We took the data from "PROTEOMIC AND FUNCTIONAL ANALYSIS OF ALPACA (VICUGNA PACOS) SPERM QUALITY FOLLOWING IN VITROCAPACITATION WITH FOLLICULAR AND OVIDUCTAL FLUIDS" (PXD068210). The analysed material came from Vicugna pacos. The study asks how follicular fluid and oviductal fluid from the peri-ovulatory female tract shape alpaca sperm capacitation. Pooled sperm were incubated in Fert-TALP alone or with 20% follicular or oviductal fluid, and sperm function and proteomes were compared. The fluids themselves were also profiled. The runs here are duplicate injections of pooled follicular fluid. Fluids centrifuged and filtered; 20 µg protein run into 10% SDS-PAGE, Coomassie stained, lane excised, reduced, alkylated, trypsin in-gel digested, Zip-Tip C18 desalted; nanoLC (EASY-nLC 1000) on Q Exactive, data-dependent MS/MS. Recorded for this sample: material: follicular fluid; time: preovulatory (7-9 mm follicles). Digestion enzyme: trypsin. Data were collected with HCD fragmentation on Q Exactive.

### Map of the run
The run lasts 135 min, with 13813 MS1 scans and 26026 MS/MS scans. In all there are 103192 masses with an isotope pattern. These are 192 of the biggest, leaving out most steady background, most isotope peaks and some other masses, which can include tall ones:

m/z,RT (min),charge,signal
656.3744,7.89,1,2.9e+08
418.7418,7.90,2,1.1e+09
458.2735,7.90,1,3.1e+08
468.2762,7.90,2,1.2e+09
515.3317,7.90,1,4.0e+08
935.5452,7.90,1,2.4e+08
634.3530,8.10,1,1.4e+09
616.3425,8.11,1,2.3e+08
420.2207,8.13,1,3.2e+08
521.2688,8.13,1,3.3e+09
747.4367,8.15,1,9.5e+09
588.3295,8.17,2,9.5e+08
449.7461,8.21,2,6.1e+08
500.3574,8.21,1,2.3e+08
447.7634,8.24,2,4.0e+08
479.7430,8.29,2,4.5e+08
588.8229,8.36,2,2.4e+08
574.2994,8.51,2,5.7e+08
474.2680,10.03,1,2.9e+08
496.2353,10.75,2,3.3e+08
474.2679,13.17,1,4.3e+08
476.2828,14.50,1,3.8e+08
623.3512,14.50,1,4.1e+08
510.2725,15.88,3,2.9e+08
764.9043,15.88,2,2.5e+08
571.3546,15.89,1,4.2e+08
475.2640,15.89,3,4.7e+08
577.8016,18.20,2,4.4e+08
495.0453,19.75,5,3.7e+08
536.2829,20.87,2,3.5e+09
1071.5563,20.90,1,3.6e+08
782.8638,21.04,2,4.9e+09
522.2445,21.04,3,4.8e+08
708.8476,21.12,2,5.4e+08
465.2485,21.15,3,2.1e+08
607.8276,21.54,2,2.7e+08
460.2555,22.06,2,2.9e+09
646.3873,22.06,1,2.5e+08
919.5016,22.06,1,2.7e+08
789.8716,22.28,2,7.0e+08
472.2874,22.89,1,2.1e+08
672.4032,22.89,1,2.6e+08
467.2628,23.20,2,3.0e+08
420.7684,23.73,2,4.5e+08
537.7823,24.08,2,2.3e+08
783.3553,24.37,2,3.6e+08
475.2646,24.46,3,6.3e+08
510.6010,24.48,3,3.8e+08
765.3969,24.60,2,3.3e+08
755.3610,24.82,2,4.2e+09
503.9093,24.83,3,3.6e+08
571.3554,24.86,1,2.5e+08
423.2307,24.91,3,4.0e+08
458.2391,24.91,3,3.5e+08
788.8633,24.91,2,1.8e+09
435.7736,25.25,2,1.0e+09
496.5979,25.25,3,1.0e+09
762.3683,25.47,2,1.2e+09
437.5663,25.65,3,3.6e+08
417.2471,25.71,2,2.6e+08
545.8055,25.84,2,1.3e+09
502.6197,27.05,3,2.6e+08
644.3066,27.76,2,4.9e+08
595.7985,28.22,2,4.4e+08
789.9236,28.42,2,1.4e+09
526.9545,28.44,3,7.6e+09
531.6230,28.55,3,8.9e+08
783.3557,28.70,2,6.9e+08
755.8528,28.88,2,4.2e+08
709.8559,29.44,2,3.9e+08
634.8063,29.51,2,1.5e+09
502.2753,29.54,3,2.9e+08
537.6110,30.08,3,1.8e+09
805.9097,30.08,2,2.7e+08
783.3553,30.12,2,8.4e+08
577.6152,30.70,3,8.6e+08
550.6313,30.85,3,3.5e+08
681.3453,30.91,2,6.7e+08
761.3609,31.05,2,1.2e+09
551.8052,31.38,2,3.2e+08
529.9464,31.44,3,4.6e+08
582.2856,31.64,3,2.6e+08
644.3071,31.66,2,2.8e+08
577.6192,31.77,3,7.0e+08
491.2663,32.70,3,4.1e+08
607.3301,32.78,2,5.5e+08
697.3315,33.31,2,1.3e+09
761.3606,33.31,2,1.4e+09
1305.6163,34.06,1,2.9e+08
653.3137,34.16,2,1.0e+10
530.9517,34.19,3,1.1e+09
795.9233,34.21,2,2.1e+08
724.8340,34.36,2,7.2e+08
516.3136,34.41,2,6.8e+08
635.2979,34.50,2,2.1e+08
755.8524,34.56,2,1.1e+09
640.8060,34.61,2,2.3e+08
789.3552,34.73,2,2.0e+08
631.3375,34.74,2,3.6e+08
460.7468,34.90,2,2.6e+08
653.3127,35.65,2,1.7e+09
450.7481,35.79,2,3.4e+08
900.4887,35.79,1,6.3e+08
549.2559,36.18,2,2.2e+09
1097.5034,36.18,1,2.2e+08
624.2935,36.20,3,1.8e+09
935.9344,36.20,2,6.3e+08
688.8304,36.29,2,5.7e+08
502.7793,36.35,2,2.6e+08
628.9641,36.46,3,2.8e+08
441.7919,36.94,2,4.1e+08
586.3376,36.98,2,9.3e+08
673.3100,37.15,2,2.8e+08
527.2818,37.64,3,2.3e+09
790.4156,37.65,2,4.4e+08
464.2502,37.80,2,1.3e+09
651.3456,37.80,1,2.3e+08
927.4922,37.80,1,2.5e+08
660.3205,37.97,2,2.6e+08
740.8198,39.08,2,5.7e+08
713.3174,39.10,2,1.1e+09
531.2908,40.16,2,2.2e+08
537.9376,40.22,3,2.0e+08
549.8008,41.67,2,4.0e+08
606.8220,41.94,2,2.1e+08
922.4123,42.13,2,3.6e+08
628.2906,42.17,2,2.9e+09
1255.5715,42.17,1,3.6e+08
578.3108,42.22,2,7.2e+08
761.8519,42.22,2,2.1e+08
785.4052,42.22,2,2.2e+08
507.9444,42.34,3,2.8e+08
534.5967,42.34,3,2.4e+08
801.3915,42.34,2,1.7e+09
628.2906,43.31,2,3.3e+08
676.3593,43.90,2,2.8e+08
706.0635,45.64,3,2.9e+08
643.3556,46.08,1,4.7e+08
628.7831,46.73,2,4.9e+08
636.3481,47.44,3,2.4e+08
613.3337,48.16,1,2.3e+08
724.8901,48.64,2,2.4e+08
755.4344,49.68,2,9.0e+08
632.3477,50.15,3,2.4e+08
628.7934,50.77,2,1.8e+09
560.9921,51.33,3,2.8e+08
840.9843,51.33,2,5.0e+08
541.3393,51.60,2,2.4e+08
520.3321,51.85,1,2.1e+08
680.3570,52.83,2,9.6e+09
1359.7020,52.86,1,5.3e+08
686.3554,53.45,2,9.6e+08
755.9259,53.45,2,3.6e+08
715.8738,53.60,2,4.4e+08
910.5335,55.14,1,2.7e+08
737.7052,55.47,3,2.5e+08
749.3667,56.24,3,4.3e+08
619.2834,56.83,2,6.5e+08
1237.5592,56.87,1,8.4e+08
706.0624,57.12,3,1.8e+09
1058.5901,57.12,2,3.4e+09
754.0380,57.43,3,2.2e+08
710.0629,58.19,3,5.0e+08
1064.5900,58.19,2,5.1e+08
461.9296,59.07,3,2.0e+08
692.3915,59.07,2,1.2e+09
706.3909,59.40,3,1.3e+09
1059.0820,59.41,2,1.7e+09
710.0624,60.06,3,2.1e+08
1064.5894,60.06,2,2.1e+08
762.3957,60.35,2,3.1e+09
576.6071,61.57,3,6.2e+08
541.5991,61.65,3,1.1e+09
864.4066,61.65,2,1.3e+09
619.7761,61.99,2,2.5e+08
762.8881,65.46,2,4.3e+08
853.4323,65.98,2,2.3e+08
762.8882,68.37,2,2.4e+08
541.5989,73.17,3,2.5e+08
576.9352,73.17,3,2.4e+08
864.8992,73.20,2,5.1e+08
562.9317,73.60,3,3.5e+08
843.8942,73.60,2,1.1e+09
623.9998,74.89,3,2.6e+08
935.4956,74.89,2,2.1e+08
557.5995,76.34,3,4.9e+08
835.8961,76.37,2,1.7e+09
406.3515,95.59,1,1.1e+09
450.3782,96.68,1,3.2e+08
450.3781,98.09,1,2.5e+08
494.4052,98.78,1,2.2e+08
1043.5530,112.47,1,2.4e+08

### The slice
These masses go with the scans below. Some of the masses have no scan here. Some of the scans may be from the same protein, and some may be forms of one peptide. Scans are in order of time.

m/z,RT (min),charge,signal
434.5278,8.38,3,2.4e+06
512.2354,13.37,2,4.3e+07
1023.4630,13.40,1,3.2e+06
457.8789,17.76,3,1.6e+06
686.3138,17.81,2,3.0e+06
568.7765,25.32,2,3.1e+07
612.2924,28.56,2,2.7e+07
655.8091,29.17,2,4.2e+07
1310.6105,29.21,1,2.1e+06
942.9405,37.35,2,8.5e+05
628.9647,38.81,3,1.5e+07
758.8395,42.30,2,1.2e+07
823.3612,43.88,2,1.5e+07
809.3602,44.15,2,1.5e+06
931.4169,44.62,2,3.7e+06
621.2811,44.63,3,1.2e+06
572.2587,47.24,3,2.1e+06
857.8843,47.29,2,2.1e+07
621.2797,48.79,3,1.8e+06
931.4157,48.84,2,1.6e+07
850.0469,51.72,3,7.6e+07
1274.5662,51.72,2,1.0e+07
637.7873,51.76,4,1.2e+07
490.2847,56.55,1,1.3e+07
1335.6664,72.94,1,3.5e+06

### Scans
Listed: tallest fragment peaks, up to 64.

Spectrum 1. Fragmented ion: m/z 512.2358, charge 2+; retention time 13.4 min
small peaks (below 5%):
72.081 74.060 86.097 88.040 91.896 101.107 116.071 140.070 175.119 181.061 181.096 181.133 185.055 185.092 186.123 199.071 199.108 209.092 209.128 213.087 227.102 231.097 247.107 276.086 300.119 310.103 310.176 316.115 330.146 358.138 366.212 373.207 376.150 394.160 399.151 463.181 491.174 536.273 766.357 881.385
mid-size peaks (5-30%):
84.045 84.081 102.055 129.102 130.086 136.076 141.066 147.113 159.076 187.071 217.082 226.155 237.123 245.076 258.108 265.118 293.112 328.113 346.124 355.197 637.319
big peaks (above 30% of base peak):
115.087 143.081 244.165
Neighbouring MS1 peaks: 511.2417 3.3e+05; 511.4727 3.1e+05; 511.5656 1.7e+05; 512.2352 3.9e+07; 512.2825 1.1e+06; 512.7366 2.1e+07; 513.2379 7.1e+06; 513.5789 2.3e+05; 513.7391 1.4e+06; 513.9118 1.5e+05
Likeliest peptide: AADETYEPK (near certain, 99%)
Assigned peaks: y1 +K = 147.113, y2 +P = 244.165, y3 +E = 373.207, y4 +Y = 536.273, y5 +T = 637.319, y6 +E = 766.357, y7 +D = 881.385, b2 +AA = 143.081, b3 +D = 258.108, y1-H2O = 129.102, y1-NH3 = 130.086, y2-H2O = 226.155, y3-H2O = 355.197, a2 = 115.087, internal AD-CO = 159.076, internal AD = 187.071, internal EP-CO = 199.108, internal EP-H2O = 209.092, internal ET-H2O = 213.087, internal DE-CO = 217.082, internal EP = 227.102, internal ET = 231.097, internal TY-CO = 237.123, internal DE = 245.076, internal TY-H2O = 247.107, internal TY = 265.118, internal YE = 293.112, internal ADE = 316.115, internal DET-H2O = 328.113, internal DET = 346.124, internal ETY-H2O = 376.150, internal ETY = 394.160, immonium T = 74.060, immonium E-H2O = 84.045, immonium K-NH3 = 84.081, immonium D = 88.040, immonium K = 101.107, immonium E = 102.055, immonium Y = 136.076

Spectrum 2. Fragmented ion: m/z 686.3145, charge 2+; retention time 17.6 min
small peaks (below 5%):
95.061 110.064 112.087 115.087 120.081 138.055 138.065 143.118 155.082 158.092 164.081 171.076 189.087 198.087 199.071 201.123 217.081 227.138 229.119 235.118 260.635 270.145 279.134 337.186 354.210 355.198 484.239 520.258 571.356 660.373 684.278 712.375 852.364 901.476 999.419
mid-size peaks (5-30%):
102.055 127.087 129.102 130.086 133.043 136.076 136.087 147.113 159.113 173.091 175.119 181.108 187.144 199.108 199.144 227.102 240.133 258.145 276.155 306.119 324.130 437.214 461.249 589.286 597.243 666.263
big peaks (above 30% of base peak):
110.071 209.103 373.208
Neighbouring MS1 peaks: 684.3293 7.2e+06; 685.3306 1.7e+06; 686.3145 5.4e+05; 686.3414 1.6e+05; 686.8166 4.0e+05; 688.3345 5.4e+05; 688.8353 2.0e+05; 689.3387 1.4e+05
Likeliest peptide: HADLC(+57.02)SVSEPEK (near certain, 99%)
Assigned peaks: y1 +K = 147.113, y2 +E = 276.155, y3 +P = 373.208, y5 +SE = 589.286, b2 +HA = 209.103, b3 +D = 324.130, b4 +L = 437.214, b5 +C(+57.02) = 597.243, b6 +S = 684.278, b9 +VSE = 999.419, y1-H2O = 129.102, y1-NH3 = 130.086, y2-H2O = 258.145, y3-H2O = 355.198, y4-H2O = 484.239, b3-H2O = 306.119, b6-H2O = 666.263, b8-H2O = 852.364, a2 = 181.108, internal SE-CO = 189.087, internal SE-H2O = 199.071, internal EP-CO = 199.108, internal DL-CO = 201.123, internal SE = 217.081, internal EP = 227.102, internal DL = 229.119, immonium E = 102.055, immonium H = 110.071, immonium C(cam) = 133.043

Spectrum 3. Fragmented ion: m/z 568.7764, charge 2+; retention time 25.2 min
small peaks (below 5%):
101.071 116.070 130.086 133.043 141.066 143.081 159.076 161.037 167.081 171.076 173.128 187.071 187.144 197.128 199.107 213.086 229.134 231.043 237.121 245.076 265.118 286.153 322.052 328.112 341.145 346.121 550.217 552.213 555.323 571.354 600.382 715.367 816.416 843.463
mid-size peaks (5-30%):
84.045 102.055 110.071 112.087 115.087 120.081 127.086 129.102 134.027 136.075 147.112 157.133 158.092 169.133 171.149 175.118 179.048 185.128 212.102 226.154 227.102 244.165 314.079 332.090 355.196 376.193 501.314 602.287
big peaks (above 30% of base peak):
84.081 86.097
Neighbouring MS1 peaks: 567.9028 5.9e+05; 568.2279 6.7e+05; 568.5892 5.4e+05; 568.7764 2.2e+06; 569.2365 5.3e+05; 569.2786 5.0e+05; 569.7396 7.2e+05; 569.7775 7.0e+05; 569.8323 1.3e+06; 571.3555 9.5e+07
Likeliest peptide: LAADETYEPK (long shot, 35%) or other (likely, 65%)
Assigned peaks: y1 +K = 147.112, y2 +P = 244.165, b2 +LA = 185.128, y1-H2O = 129.102, y1-NH3 = 130.086, y2-H2O = 226.154, y3-H2O = 355.196, a2 = 157.133, immonium E-H2O = 84.045, immonium K-NH3 = 84.081, immonium L/I = 86.097, immonium E = 102.055, immonium Y = 136.075

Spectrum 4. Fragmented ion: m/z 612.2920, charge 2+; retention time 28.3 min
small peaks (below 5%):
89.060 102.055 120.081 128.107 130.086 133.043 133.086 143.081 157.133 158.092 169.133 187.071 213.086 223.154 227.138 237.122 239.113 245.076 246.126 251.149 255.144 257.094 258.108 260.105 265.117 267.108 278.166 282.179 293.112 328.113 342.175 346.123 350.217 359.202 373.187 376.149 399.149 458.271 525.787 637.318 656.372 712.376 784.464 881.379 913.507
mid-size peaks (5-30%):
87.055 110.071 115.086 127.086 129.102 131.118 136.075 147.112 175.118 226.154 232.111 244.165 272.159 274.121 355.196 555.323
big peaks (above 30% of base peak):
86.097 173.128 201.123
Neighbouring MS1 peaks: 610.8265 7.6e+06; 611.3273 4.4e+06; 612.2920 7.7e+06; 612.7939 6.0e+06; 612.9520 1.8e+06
Against scan 1, this peptide measures about 200.11 Da heavier. Shared peaks include scan 1's y1, y2, y5 and y7.
Likeliest peptide: SLAADETYEPK (near certain, 99%)
Assigned peaks: y1 +K = 147.112, y2 +P = 244.165, y5 +TYE = 637.318, y7 +DE = 881.379, b2 +SL = 201.123, b3 +A = 272.159, y1-H2O = 129.102, y1-NH3 = 130.086, y2-H2O = 226.154, y2-NH3 = 227.138, y3-H2O = 355.196, a2 = 173.128, internal AA-CO = 115.086, internal AA = 143.081, internal AD = 187.071, internal TY-CO = 237.122, internal DE = 245.076, internal AAD = 258.108, internal TY = 265.117, internal YE = 293.112, internal DET-H2O = 328.113, internal DET = 346.123, immonium L/I = 86.097, immonium E = 102.055, immonium Y = 136.075

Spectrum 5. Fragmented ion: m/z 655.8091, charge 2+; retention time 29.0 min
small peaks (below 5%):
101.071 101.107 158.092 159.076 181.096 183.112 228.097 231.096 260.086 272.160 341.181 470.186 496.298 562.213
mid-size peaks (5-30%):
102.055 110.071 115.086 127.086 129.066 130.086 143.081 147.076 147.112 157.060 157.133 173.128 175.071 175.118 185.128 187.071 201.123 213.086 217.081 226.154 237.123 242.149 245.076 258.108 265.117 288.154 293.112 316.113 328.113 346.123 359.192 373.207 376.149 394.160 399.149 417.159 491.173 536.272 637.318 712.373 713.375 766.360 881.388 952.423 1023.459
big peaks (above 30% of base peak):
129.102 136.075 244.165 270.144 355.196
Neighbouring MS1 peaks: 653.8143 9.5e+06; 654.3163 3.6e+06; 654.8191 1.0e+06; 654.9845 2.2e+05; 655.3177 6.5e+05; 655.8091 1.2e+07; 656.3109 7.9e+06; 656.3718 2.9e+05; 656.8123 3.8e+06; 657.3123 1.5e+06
Compared with scan 4, this peptide measures about 87.03 Da heavier. The peaks in common include that scan's y1, y2, y5 and y7. Shifted by that mass: scan 4's b2 to 288.154 (b3 here), b3 to 359.192 (b4 here).
Likeliest peptide: SSLAADETYEPK (near certain, 99%)
Assigned peaks: y1 +K = 147.112, y2 +P = 244.165, y3 +E = 373.207, y4 +Y = 536.272, y5 +T = 637.318, y6 +E = 766.360, y7 +D = 881.388, y8 +A = 952.423, y9 +A = 1023.459, b2 +SS = 175.071, b3 +L = 288.154, b4 +A = 359.192, y1-H2O = 129.102, y1-NH3 = 130.086, y2-H2O = 226.154, y3-H2O = 355.196, b2-H2O = 157.060, b3-H2O = 270.144, b4-H2O = 341.181, a2 = 147.076, internal AA-CO = 115.086, internal AA = 143.081, internal LA-CO = 157.133, internal AD-CO = 159.076, internal SL-CO = 173.128, internal SL-H2O = 183.112, internal LA = 185.128, internal AD = 187.071, internal SL = 201.123, internal ET-H2O = 213.086, internal DE-CO = 217.081, internal ET = 231.096, internal TY-CO = 237.123, internal DE = 245.076, internal AAD = 258.108, internal TY = 265.117, internal SLA = 272.160, internal YE = 293.112, internal ADE = 316.113, internal DET-H2O = 328.113, internal DET = 346.123, internal ETY-H2O = 376.149, internal ETY = 394.160, internal ADET = 417.159, immonium K = 101.107, immonium E = 102.055, immonium Y = 136.075

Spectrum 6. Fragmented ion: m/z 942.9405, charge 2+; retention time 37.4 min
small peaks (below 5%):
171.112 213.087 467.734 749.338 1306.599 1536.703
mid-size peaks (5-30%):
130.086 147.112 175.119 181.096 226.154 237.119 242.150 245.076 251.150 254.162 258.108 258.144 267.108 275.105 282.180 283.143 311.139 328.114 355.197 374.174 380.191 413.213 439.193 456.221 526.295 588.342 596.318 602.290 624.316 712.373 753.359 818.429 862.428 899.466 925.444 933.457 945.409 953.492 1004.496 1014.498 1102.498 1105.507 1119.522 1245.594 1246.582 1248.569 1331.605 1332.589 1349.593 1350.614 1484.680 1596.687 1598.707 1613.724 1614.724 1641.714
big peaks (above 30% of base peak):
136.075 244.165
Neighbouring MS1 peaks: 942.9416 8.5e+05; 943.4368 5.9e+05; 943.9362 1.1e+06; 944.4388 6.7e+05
Relative to scan 5, the neutral mass is about 574.26 Da heavier. Recurring here: scan 5's y1 and y2. Shifted by that mass: that scan's b2 to 749.338 (b6 here), b3 to 862.428 (b7 here), b4 to 933.457 (b8 here).
Likeliest peptide: RPC(+71.04)FSSLAADETYEPK (likely, 70%) or other (long shot, 30%)
Assigned peaks: y1 +K = 147.112, y2 +P = 244.165, b2 +RP = 254.162, b6 = 749.338, b7 +L = 862.428, b8 +A = 933.457, b9 +A = 1004.496, b10 +D = 1119.522, b11 +E = 1248.569, b14 +TYE = 1641.714, y1-NH3 = 130.086, y2-H2O = 226.154, y3-H2O = 355.197, y14-H2O = 1613.724, b10-NH3 = 1102.498, b12-H2O = 1331.605, b12-NH3 = 1332.589, internal DE = 245.076, internal AAD = 258.108, immonium Y = 136.075, y14-H2O isotope = 1614.724

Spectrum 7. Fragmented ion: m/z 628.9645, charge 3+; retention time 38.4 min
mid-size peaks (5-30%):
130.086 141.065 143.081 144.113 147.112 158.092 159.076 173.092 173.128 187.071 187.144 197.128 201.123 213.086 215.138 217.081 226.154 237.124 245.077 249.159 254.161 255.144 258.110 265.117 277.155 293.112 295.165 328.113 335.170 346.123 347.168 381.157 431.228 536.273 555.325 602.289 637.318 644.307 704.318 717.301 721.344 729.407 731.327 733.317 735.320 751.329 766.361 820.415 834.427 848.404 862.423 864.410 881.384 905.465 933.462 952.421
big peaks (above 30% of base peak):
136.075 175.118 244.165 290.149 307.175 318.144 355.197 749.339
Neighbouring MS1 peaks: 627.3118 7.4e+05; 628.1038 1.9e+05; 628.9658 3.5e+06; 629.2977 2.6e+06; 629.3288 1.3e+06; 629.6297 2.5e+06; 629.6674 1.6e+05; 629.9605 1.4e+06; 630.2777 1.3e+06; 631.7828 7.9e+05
Against scan 5, the neutral mass is about 574.27 Da heavier. Shared peaks include that scan's y1, y2, y4, y5, y6, y7 and y8. Moved by the same mass: scan 5's b2 to 749.339 (b6 here), b3 to 862.423 (b7 here), b4 to 933.462 (b8 here).
Likeliest peptide: RPC(+71.04)FSSLAADETYEPK (likely, 70%) or other (long shot, 30%)
Assigned peaks: y1 +K = 147.112, y2 +P = 244.165, y4 +YE = 536.273, y5 +T = 637.318, y6 +E = 766.361, y7 +D = 881.384, y8 +A = 952.421, b2 +RP = 254.161, b6 = 749.339, b7 +L = 862.423, b8 +A = 933.462, y1-NH3 = 130.086, y2-H2O = 226.154, y3-H2O = 355.197, b6-H2O = 731.327, a6 = 721.344, a7 = 834.427, a8 = 905.465, internal AAD = 258.110, internal DET-H2O = 328.113, internal DET = 346.123, immonium Y = 136.075

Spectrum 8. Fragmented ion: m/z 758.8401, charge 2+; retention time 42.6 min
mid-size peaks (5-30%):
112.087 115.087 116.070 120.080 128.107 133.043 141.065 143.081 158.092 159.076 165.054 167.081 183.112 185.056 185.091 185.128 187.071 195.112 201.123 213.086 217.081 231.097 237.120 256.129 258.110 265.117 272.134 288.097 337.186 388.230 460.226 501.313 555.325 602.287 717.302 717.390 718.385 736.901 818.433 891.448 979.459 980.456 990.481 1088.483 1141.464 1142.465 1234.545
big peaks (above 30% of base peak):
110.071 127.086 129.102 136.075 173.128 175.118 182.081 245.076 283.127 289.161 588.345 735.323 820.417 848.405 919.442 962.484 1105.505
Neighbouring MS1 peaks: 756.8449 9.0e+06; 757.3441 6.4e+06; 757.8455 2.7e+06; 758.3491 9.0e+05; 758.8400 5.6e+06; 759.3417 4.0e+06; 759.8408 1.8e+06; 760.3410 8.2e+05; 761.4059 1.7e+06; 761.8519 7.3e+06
Likeliest peptide: RPC(+57.02)FSSLAADETY (near certain, 99%)
Assigned peaks: y1 +Y = 182.081, y2 +T = 283.127, b6 = 735.323, b7 +L = 848.405, b8 +A = 919.442, b8(2+) = 460.226, b9 +A = 990.481, b10 +D = 1105.505, b11 +E = 1234.545, y2-H2O = 265.117, b10-NH3 = 1088.483, a8 = 891.448, a9 = 962.484, immonium R-NH3 = 112.087, immonium F = 120.080, immonium C(cam) = 133.043, immonium Y = 136.075

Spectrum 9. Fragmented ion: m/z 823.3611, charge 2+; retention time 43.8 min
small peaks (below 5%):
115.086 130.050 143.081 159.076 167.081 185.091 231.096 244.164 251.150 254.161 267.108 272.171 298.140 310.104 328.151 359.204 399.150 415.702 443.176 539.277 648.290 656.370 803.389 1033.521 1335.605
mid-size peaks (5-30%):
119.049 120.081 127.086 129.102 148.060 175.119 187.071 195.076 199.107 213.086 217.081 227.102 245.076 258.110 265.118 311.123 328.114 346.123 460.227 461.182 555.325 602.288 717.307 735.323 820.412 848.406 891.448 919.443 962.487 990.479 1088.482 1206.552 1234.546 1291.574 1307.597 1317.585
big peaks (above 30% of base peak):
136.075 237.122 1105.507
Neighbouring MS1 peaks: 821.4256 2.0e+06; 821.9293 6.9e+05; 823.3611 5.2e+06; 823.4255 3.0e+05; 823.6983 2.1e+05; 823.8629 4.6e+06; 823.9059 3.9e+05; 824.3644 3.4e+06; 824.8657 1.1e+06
Relative to scan 8, the neutral mass is about 129.04 Da heavier. Shared peaks include that scan's b6, b7, b8, b8(2+), b9, b10 and b11. Moved by the same mass: that scan's y1 to 311.123 (y2 here).
Likeliest peptide: RPC(+57.02)FSSLAADETYE (near certain, 99%)
Assigned peaks: y1 +E = 148.060, y2 +Y = 311.123, b2 +RP = 254.161, b5 +C(+57.02)FS = 648.290, b6 +S = 735.323, b7 +L = 848.406, b8 +A = 919.443, b8(2+) = 460.227, b9 +A = 990.479, b10 +D = 1105.507, b11 +E = 1234.546, b12 +T = 1335.605, y1-H2O = 130.050, b6-H2O = 717.307, b7-H2O(2+) = 415.702, b10-NH3 = 1088.482, b12-H2O = 1317.585, a7 = 820.412, a8 = 891.448, a9 = 962.487, a11 = 1206.552, a12 = 1307.597, internal AA-CO = 115.086, internal AA = 143.081, internal AD-CO = 159.076, internal AD = 187.071, internal ET-H2O = 213.086, internal DE-CO = 217.081, internal ET = 231.096, internal TY-CO = 237.122, internal DE = 245.076, internal TY = 265.118, internal DET-H2O = 328.114, internal DET = 346.123, immonium F = 120.081, immonium Y = 136.075

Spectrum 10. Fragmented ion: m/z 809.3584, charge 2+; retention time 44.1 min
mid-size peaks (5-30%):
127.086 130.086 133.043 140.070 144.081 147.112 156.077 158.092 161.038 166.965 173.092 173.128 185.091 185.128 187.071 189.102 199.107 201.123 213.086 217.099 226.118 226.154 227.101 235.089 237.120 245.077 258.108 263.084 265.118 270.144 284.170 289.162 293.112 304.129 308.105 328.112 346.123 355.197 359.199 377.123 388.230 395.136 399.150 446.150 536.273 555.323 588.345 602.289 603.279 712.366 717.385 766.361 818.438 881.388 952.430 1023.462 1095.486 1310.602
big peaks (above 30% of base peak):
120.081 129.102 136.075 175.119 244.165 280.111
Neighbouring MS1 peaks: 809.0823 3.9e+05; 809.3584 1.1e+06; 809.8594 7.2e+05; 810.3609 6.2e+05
Relative to scan 5, the neutral mass is about 307.10 Da heavier. Shared peaks include scan 5's y1, y2, y4, y6, y7, y8 and y9.
Likeliest peptide: C(+57.02)FSSLAADETYEPK (near certain, 99%)
Assigned peaks: y1 +K = 147.112, y2 +P = 244.165, y4 +YE = 536.273, y6 +ET = 766.361, y7 +D = 881.388, y8 +A = 952.430, y9 +A = 1023.462, y12 +SSL = 1310.602, b2 +C(+57.02)F = 308.105, b3 +S = 395.136, y1-H2O = 129.102, y1-NH3 = 130.086, y2-H2O = 226.154, y3-H2O = 355.197, b3-H2O = 377.123, a1 = 133.043, a2 = 280.111, internal SL-CO = 173.128, internal LA = 185.128, internal AD = 187.071, internal EP-CO = 199.107, internal SL = 201.123, internal EP = 227.101, internal DE = 245.077, internal AAD = 258.108, internal TY = 265.118, internal YE = 293.112, internal DET-H2O = 328.112, internal DET = 346.123, immonium F = 120.081, immonium Y = 136.075

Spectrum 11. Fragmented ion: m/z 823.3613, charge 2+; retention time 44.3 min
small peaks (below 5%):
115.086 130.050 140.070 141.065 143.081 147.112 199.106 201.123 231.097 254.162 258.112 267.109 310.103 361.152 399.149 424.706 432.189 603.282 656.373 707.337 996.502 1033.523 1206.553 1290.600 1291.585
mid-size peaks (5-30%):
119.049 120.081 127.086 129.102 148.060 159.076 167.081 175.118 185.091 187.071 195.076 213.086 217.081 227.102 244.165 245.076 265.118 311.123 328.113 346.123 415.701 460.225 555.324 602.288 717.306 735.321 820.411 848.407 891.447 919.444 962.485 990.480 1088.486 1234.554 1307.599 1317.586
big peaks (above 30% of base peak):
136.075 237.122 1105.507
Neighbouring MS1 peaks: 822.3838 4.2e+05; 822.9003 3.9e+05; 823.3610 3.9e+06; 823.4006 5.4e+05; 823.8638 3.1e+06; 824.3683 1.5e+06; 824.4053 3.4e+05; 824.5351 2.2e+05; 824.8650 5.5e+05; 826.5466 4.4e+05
The same precursor as scan 9. Recurring here: scan 9's b7, b8, b8(2+), b9, b10, b11, y1 and y2.
Likeliest peptide: RPC(+57.02)FSSLAADETYE (near certain, 99%)
Assigned peaks: y1 +E = 148.060, y2 +Y = 311.123, b2 +RP = 254.162, b6 = 735.321, b7 +L = 848.407, b7(2+) = 424.706, b8 +A = 919.444, b8(2+) = 460.225, b9 +A = 990.480, b10 +D = 1105.507, b11 +E = 1234.554, y1-H2O = 130.050, b6-H2O = 717.306, b7-H2O(2+) = 415.701, b10-NH3 = 1088.486, b12-H2O = 1317.586, a7 = 820.411, a8 = 891.447, a9 = 962.485, a11 = 1206.553, internal AA-CO = 115.086, internal AA = 143.081, internal AD-CO = 159.076, internal AD = 187.071, internal SL = 201.123, internal ET-H2O = 213.086, internal DE-CO = 217.081, internal ET = 231.097, internal TY-CO = 237.122, internal DE = 245.076, internal TY = 265.118, internal DET-H2O = 328.113, internal DET = 346.123, immonium F = 120.081, immonium Y = 136.075

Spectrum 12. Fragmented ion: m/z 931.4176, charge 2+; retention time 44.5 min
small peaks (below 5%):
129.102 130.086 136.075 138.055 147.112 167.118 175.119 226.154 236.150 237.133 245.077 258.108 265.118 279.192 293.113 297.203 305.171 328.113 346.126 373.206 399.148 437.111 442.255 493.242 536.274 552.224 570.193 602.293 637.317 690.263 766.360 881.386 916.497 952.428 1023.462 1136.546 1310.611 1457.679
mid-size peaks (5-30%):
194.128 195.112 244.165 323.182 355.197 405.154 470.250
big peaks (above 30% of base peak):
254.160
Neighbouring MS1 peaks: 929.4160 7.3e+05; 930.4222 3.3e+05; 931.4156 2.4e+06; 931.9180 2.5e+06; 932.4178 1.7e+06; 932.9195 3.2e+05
Relative to scan 10, this peptide measures about 244.12 Da heavier. Shared peaks include scan 10's y1, y2, y4, y6, y7, y8, y9 and y12. Shifted by that mass: that scan's b2 to 552.224 (b4 here).
Likeliest peptide: RPC(+47.98)FSSLAADETYEPK (very likely, 90%)
Assigned peaks: y1 +K = 147.112, y2 +P = 244.165, y3 +E = 373.206, y4 +Y = 536.274, y5 +T = 637.317, y6 +E = 766.360, y7 +D = 881.386, y8 +A = 952.428, y9 +A = 1023.462, y10 +L = 1136.546, y12 +SS = 1310.611, y13 +F = 1457.679, b2 +RP = 254.160, b3 +C(+47.98) = 405.154, b4 +F = 552.224, y1-H2O = 129.102, y1-NH3 = 130.086, y2-H2O = 226.154, y3-H2O = 355.197, b2-H2O = 236.150, b2-NH3 = 237.133, internal DE = 245.077, internal AAD = 258.108, internal TY = 265.118, internal YE = 293.113, internal DET-H2O = 328.113, internal DET = 346.126, immonium Y = 136.075

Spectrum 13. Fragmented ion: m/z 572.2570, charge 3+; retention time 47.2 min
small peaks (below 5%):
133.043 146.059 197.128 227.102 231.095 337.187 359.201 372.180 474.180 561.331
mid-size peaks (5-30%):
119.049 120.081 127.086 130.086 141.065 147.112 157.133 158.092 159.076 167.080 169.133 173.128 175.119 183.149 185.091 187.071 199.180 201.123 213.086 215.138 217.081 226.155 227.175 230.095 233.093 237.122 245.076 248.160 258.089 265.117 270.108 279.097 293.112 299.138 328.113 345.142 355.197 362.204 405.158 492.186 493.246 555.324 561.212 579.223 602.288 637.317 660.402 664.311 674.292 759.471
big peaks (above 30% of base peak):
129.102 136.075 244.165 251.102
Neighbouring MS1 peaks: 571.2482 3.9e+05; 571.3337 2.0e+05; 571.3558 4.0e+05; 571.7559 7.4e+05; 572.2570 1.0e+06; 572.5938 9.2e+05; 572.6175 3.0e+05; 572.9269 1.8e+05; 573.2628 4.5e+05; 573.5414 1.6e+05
Against scan 10, this peptide measures about 97.05 Da heavier. The peaks in common include that scan's y1 and y2. Shifted by that mass: that scan's b2 to 405.158 (b3 here), b3 to 492.186 (b4 here).
Likeliest peptide: PC(+57.02)FSSLAADETYEPK (near certain, 99%)
Assigned peaks: y1 +K = 147.112, y2 +P = 244.165, y5 +TYE = 637.317, b2 +PC(+57.02) = 258.089, b3 +F = 405.158, b4 +S = 492.186, b5 +S = 579.223, y1-H2O = 129.102, y1-NH3 = 130.086, y2-H2O = 226.155, y3-H2O = 355.197, b4-H2O = 474.180, b5-H2O = 561.212, b6-H2O = 674.292, a2 = 230.095, internal AD-CO = 159.076, internal SL-CO = 173.128, internal AD = 187.071, internal SL = 201.123, internal ET-H2O = 213.086, internal DE-CO = 217.081, internal EP = 227.102, internal ET = 231.095, internal TY-CO = 237.122, internal DE = 245.076, internal TY = 265.117, internal YE = 293.112, immonium F = 120.081, immonium C(cam) = 133.043, immonium Y = 136.075

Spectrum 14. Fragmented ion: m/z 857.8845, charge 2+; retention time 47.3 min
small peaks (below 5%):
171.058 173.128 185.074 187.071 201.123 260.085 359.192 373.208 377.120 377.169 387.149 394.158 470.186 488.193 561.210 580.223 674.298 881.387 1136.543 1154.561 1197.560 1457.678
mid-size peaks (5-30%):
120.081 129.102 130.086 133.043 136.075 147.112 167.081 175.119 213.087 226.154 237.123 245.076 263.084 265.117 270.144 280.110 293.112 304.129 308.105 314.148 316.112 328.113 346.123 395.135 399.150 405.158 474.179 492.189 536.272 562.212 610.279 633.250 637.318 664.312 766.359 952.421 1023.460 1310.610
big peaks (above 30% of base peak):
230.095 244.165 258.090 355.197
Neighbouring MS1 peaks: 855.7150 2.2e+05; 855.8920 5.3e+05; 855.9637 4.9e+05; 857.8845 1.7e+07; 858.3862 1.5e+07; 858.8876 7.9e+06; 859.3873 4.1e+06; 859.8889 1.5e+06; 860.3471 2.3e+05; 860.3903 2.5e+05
Same neutral mass as scan 13, in a different charge state and at about the same time. The peaks in common include scan 13's b2, b3, b4, y1, y2 and y5.
Likeliest peptide: PC(+57.02)FSSLAADETYEPK (near certain, 99%)
Assigned peaks: y1 +K = 147.112, y2 +P = 244.165, y3 +E = 373.208, y4 +Y = 536.272, y5 +T = 637.318, y6 +E = 766.359, y7 +D = 881.387, y8 +A = 952.421, y9 +A = 1023.460, y10 +L = 1136.543, y12 +SS = 1310.610, y13 +F = 1457.678, b2 +PC(+57.02) = 258.090, b3 +F = 405.158, b4 +S = 492.189, y1-H2O = 129.102, y1-NH3 = 130.086, y2-H2O = 226.154, y3-H2O = 355.197, b3-H2O = 387.149, b4-H2O = 474.179, b5-H2O = 561.210, b6-H2O = 674.298, a2 = 230.095, internal SL-CO = 173.128, internal AD = 187.071, internal SL = 201.123, internal TY-CO = 237.123, internal DE = 245.076, internal TY = 265.117, internal C(+57.02)F-CO = 280.110, internal YE = 293.112, internal C(+57.02)F = 308.105, internal ADE = 316.112, internal DET-H2O = 328.113, internal DET = 346.123, internal SSLA = 359.192, internal ETY = 394.158, internal C(+57.02)FS = 395.135, immonium F = 120.081, immonium C(cam) = 133.043, immonium Y = 136.075

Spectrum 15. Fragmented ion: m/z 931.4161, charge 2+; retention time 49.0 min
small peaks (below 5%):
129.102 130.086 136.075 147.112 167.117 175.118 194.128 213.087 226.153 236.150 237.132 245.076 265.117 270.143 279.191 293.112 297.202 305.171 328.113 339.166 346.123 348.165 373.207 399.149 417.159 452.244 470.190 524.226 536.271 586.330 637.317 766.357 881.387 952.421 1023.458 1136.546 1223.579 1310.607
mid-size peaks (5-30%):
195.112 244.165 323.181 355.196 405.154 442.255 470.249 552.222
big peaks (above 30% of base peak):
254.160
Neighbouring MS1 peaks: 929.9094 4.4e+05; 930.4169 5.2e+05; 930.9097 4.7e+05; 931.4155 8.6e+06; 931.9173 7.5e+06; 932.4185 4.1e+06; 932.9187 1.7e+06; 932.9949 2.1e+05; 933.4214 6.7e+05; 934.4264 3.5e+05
The same precursor as scan 12, but 5 min later. Recurring here: that scan's y4, y5, y6, y7, y8, y9, y10 and y12.
Likeliest peptide: RPC(+47.98)FSSLAADETYEPK (very likely, 85%) or other (long shot, 15%)
Assigned peaks: y1 +K = 147.112, y2 +P = 244.165, y3 +E = 373.207, y4 +Y = 536.271, y5 +T = 637.317, y6 +E = 766.357, y7 +D = 881.387, y8 +A = 952.421, y9 +A = 1023.458, y10 +L = 1136.546, y11 +S = 1223.579, y12 +S = 1310.607, b2 +RP = 254.160, b3 +C(+47.98) = 405.154, b4 +F = 552.222, y1-H2O = 129.102, y1-NH3 = 130.086, y2-H2O = 226.153, y3-H2O = 355.196, b2-H2O = 236.150, b2-NH3 = 237.132, a4 = 524.226, internal DE = 245.076, internal TY = 265.117, internal YE = 293.112, internal DET-H2O = 328.113, internal DET = 346.123, internal ADET = 417.159, immonium Y = 136.075

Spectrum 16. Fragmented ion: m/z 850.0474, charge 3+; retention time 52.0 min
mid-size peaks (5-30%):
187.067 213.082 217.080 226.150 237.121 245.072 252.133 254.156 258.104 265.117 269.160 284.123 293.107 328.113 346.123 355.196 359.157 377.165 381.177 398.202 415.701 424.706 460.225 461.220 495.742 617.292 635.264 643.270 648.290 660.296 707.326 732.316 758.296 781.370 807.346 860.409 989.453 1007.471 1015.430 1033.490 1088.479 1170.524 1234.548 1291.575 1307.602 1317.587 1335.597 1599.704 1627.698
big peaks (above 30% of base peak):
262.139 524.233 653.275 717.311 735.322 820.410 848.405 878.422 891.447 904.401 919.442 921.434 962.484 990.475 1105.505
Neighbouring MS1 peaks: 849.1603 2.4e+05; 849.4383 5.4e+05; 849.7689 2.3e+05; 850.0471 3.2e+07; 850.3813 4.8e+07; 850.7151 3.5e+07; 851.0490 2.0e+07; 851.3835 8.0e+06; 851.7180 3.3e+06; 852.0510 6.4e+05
Relative to scan 11, the neutral mass is about 902.41 Da heavier. Shared peaks include scan 11's b6, b7, b7(2+), b8, b8(2+), b9, b10 and b11.
Likeliest peptide: RPC(+57.02)FSSLAADETYEPK(+43.01)EFDDK (very likely, 85%) or other (long shot, 15%)
Assigned peaks: y2 +DK = 262.139, y3 +D = 377.165, y4 +F = 524.233, y5 +E = 653.275, y7 +PK(+43.01) = 921.434, y7(2+) = 461.220, b5 = 648.290, b6 +S = 735.322, b7 +L = 848.405, b7(2+) = 424.706, b8 +A = 919.442, b8(2+) = 460.225, b9 +A = 990.475, b9(2+) = 495.742, b10 +D = 1105.505, b11 +E = 1234.548, b12 +T = 1335.597, b14 +YE = 1627.698, y3-H2O = 359.157, y5-H2O = 635.264, y6-NH3 = 807.346, y7-NH3 = 904.401, b6-H2O = 717.311, b7-H2O(2+) = 415.701, b10-NH3 = 1088.479, b12-H2O = 1317.587, a6 = 707.326, a7 = 820.410, a8 = 891.447, a9 = 962.484, a12 = 1307.602, a14 = 1599.704, internal TY-CO = 237.121, internal TY = 265.117, internal PK(+43.01) = 269.160, internal DET-H2O = 328.113, internal DET = 346.123, internal EPK(+43.01) = 398.202, internal PK(+43.01)EFD = 660.296

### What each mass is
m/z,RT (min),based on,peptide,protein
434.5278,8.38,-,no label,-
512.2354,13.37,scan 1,AADETYEPK,ALB
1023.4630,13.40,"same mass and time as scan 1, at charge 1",AADETYEPK,ALB
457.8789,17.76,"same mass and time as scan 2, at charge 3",HADLC(+57.02)SVSEPEK,ALB
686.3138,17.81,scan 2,HADLC(+57.02)SVSEPEK,ALB
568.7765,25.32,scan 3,LAADETYEPK (only a guess),"ALB, if the peptide is right"
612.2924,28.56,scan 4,SLAADETYEPK,ALB
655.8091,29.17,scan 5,SSLAADETYEPK,ALB
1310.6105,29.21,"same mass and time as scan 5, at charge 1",SSLAADETYEPK,ALB
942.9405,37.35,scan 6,RPC(+71.04)FSSLAADETYEPK (uncertain),"ALB, if the peptide is right"
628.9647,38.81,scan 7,RPC(+71.04)FSSLAADETYEPK (uncertain),"ALB, if the peptide is right"
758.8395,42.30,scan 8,RPC(+57.02)FSSLAADETY,ALB
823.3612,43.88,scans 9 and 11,RPC(+57.02)FSSLAADETYE,ALB
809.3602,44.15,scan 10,C(+57.02)FSSLAADETYEPK,ALB
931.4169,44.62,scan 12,RPC(+47.98)FSSLAADETYEPK,ALB
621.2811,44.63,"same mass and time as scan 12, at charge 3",RPC(+47.98)FSSLAADETYEPK,ALB
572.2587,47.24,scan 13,PC(+57.02)FSSLAADETYEPK,ALB
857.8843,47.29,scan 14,PC(+57.02)FSSLAADETYEPK,ALB
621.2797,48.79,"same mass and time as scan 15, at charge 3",RPC(+47.98)FSSLAADETYEPK,ALB
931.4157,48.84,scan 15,RPC(+47.98)FSSLAADETYEPK,ALB
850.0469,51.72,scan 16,RPC(+57.02)FSSLAADETYEPK(+43.01)EFDDK,ALB
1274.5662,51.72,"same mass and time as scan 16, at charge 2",RPC(+57.02)FSSLAADETYEPK(+43.01)EFDDK,ALB
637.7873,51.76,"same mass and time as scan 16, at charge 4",RPC(+57.02)FSSLAADETYEPK(+43.01)EFDDK,ALB
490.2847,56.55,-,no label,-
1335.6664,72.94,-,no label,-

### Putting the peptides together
- Scans 1, 2, 4, 5, 8, 9, 10, 11, 12, 13, 14, 15 and 16: 10 peptides of Albumin (ALB, A0A6I9IHM8). These scans cover residues 508-528 and 533-544 of its 607 residues. Scans 3, 6 and 7 may belong here too.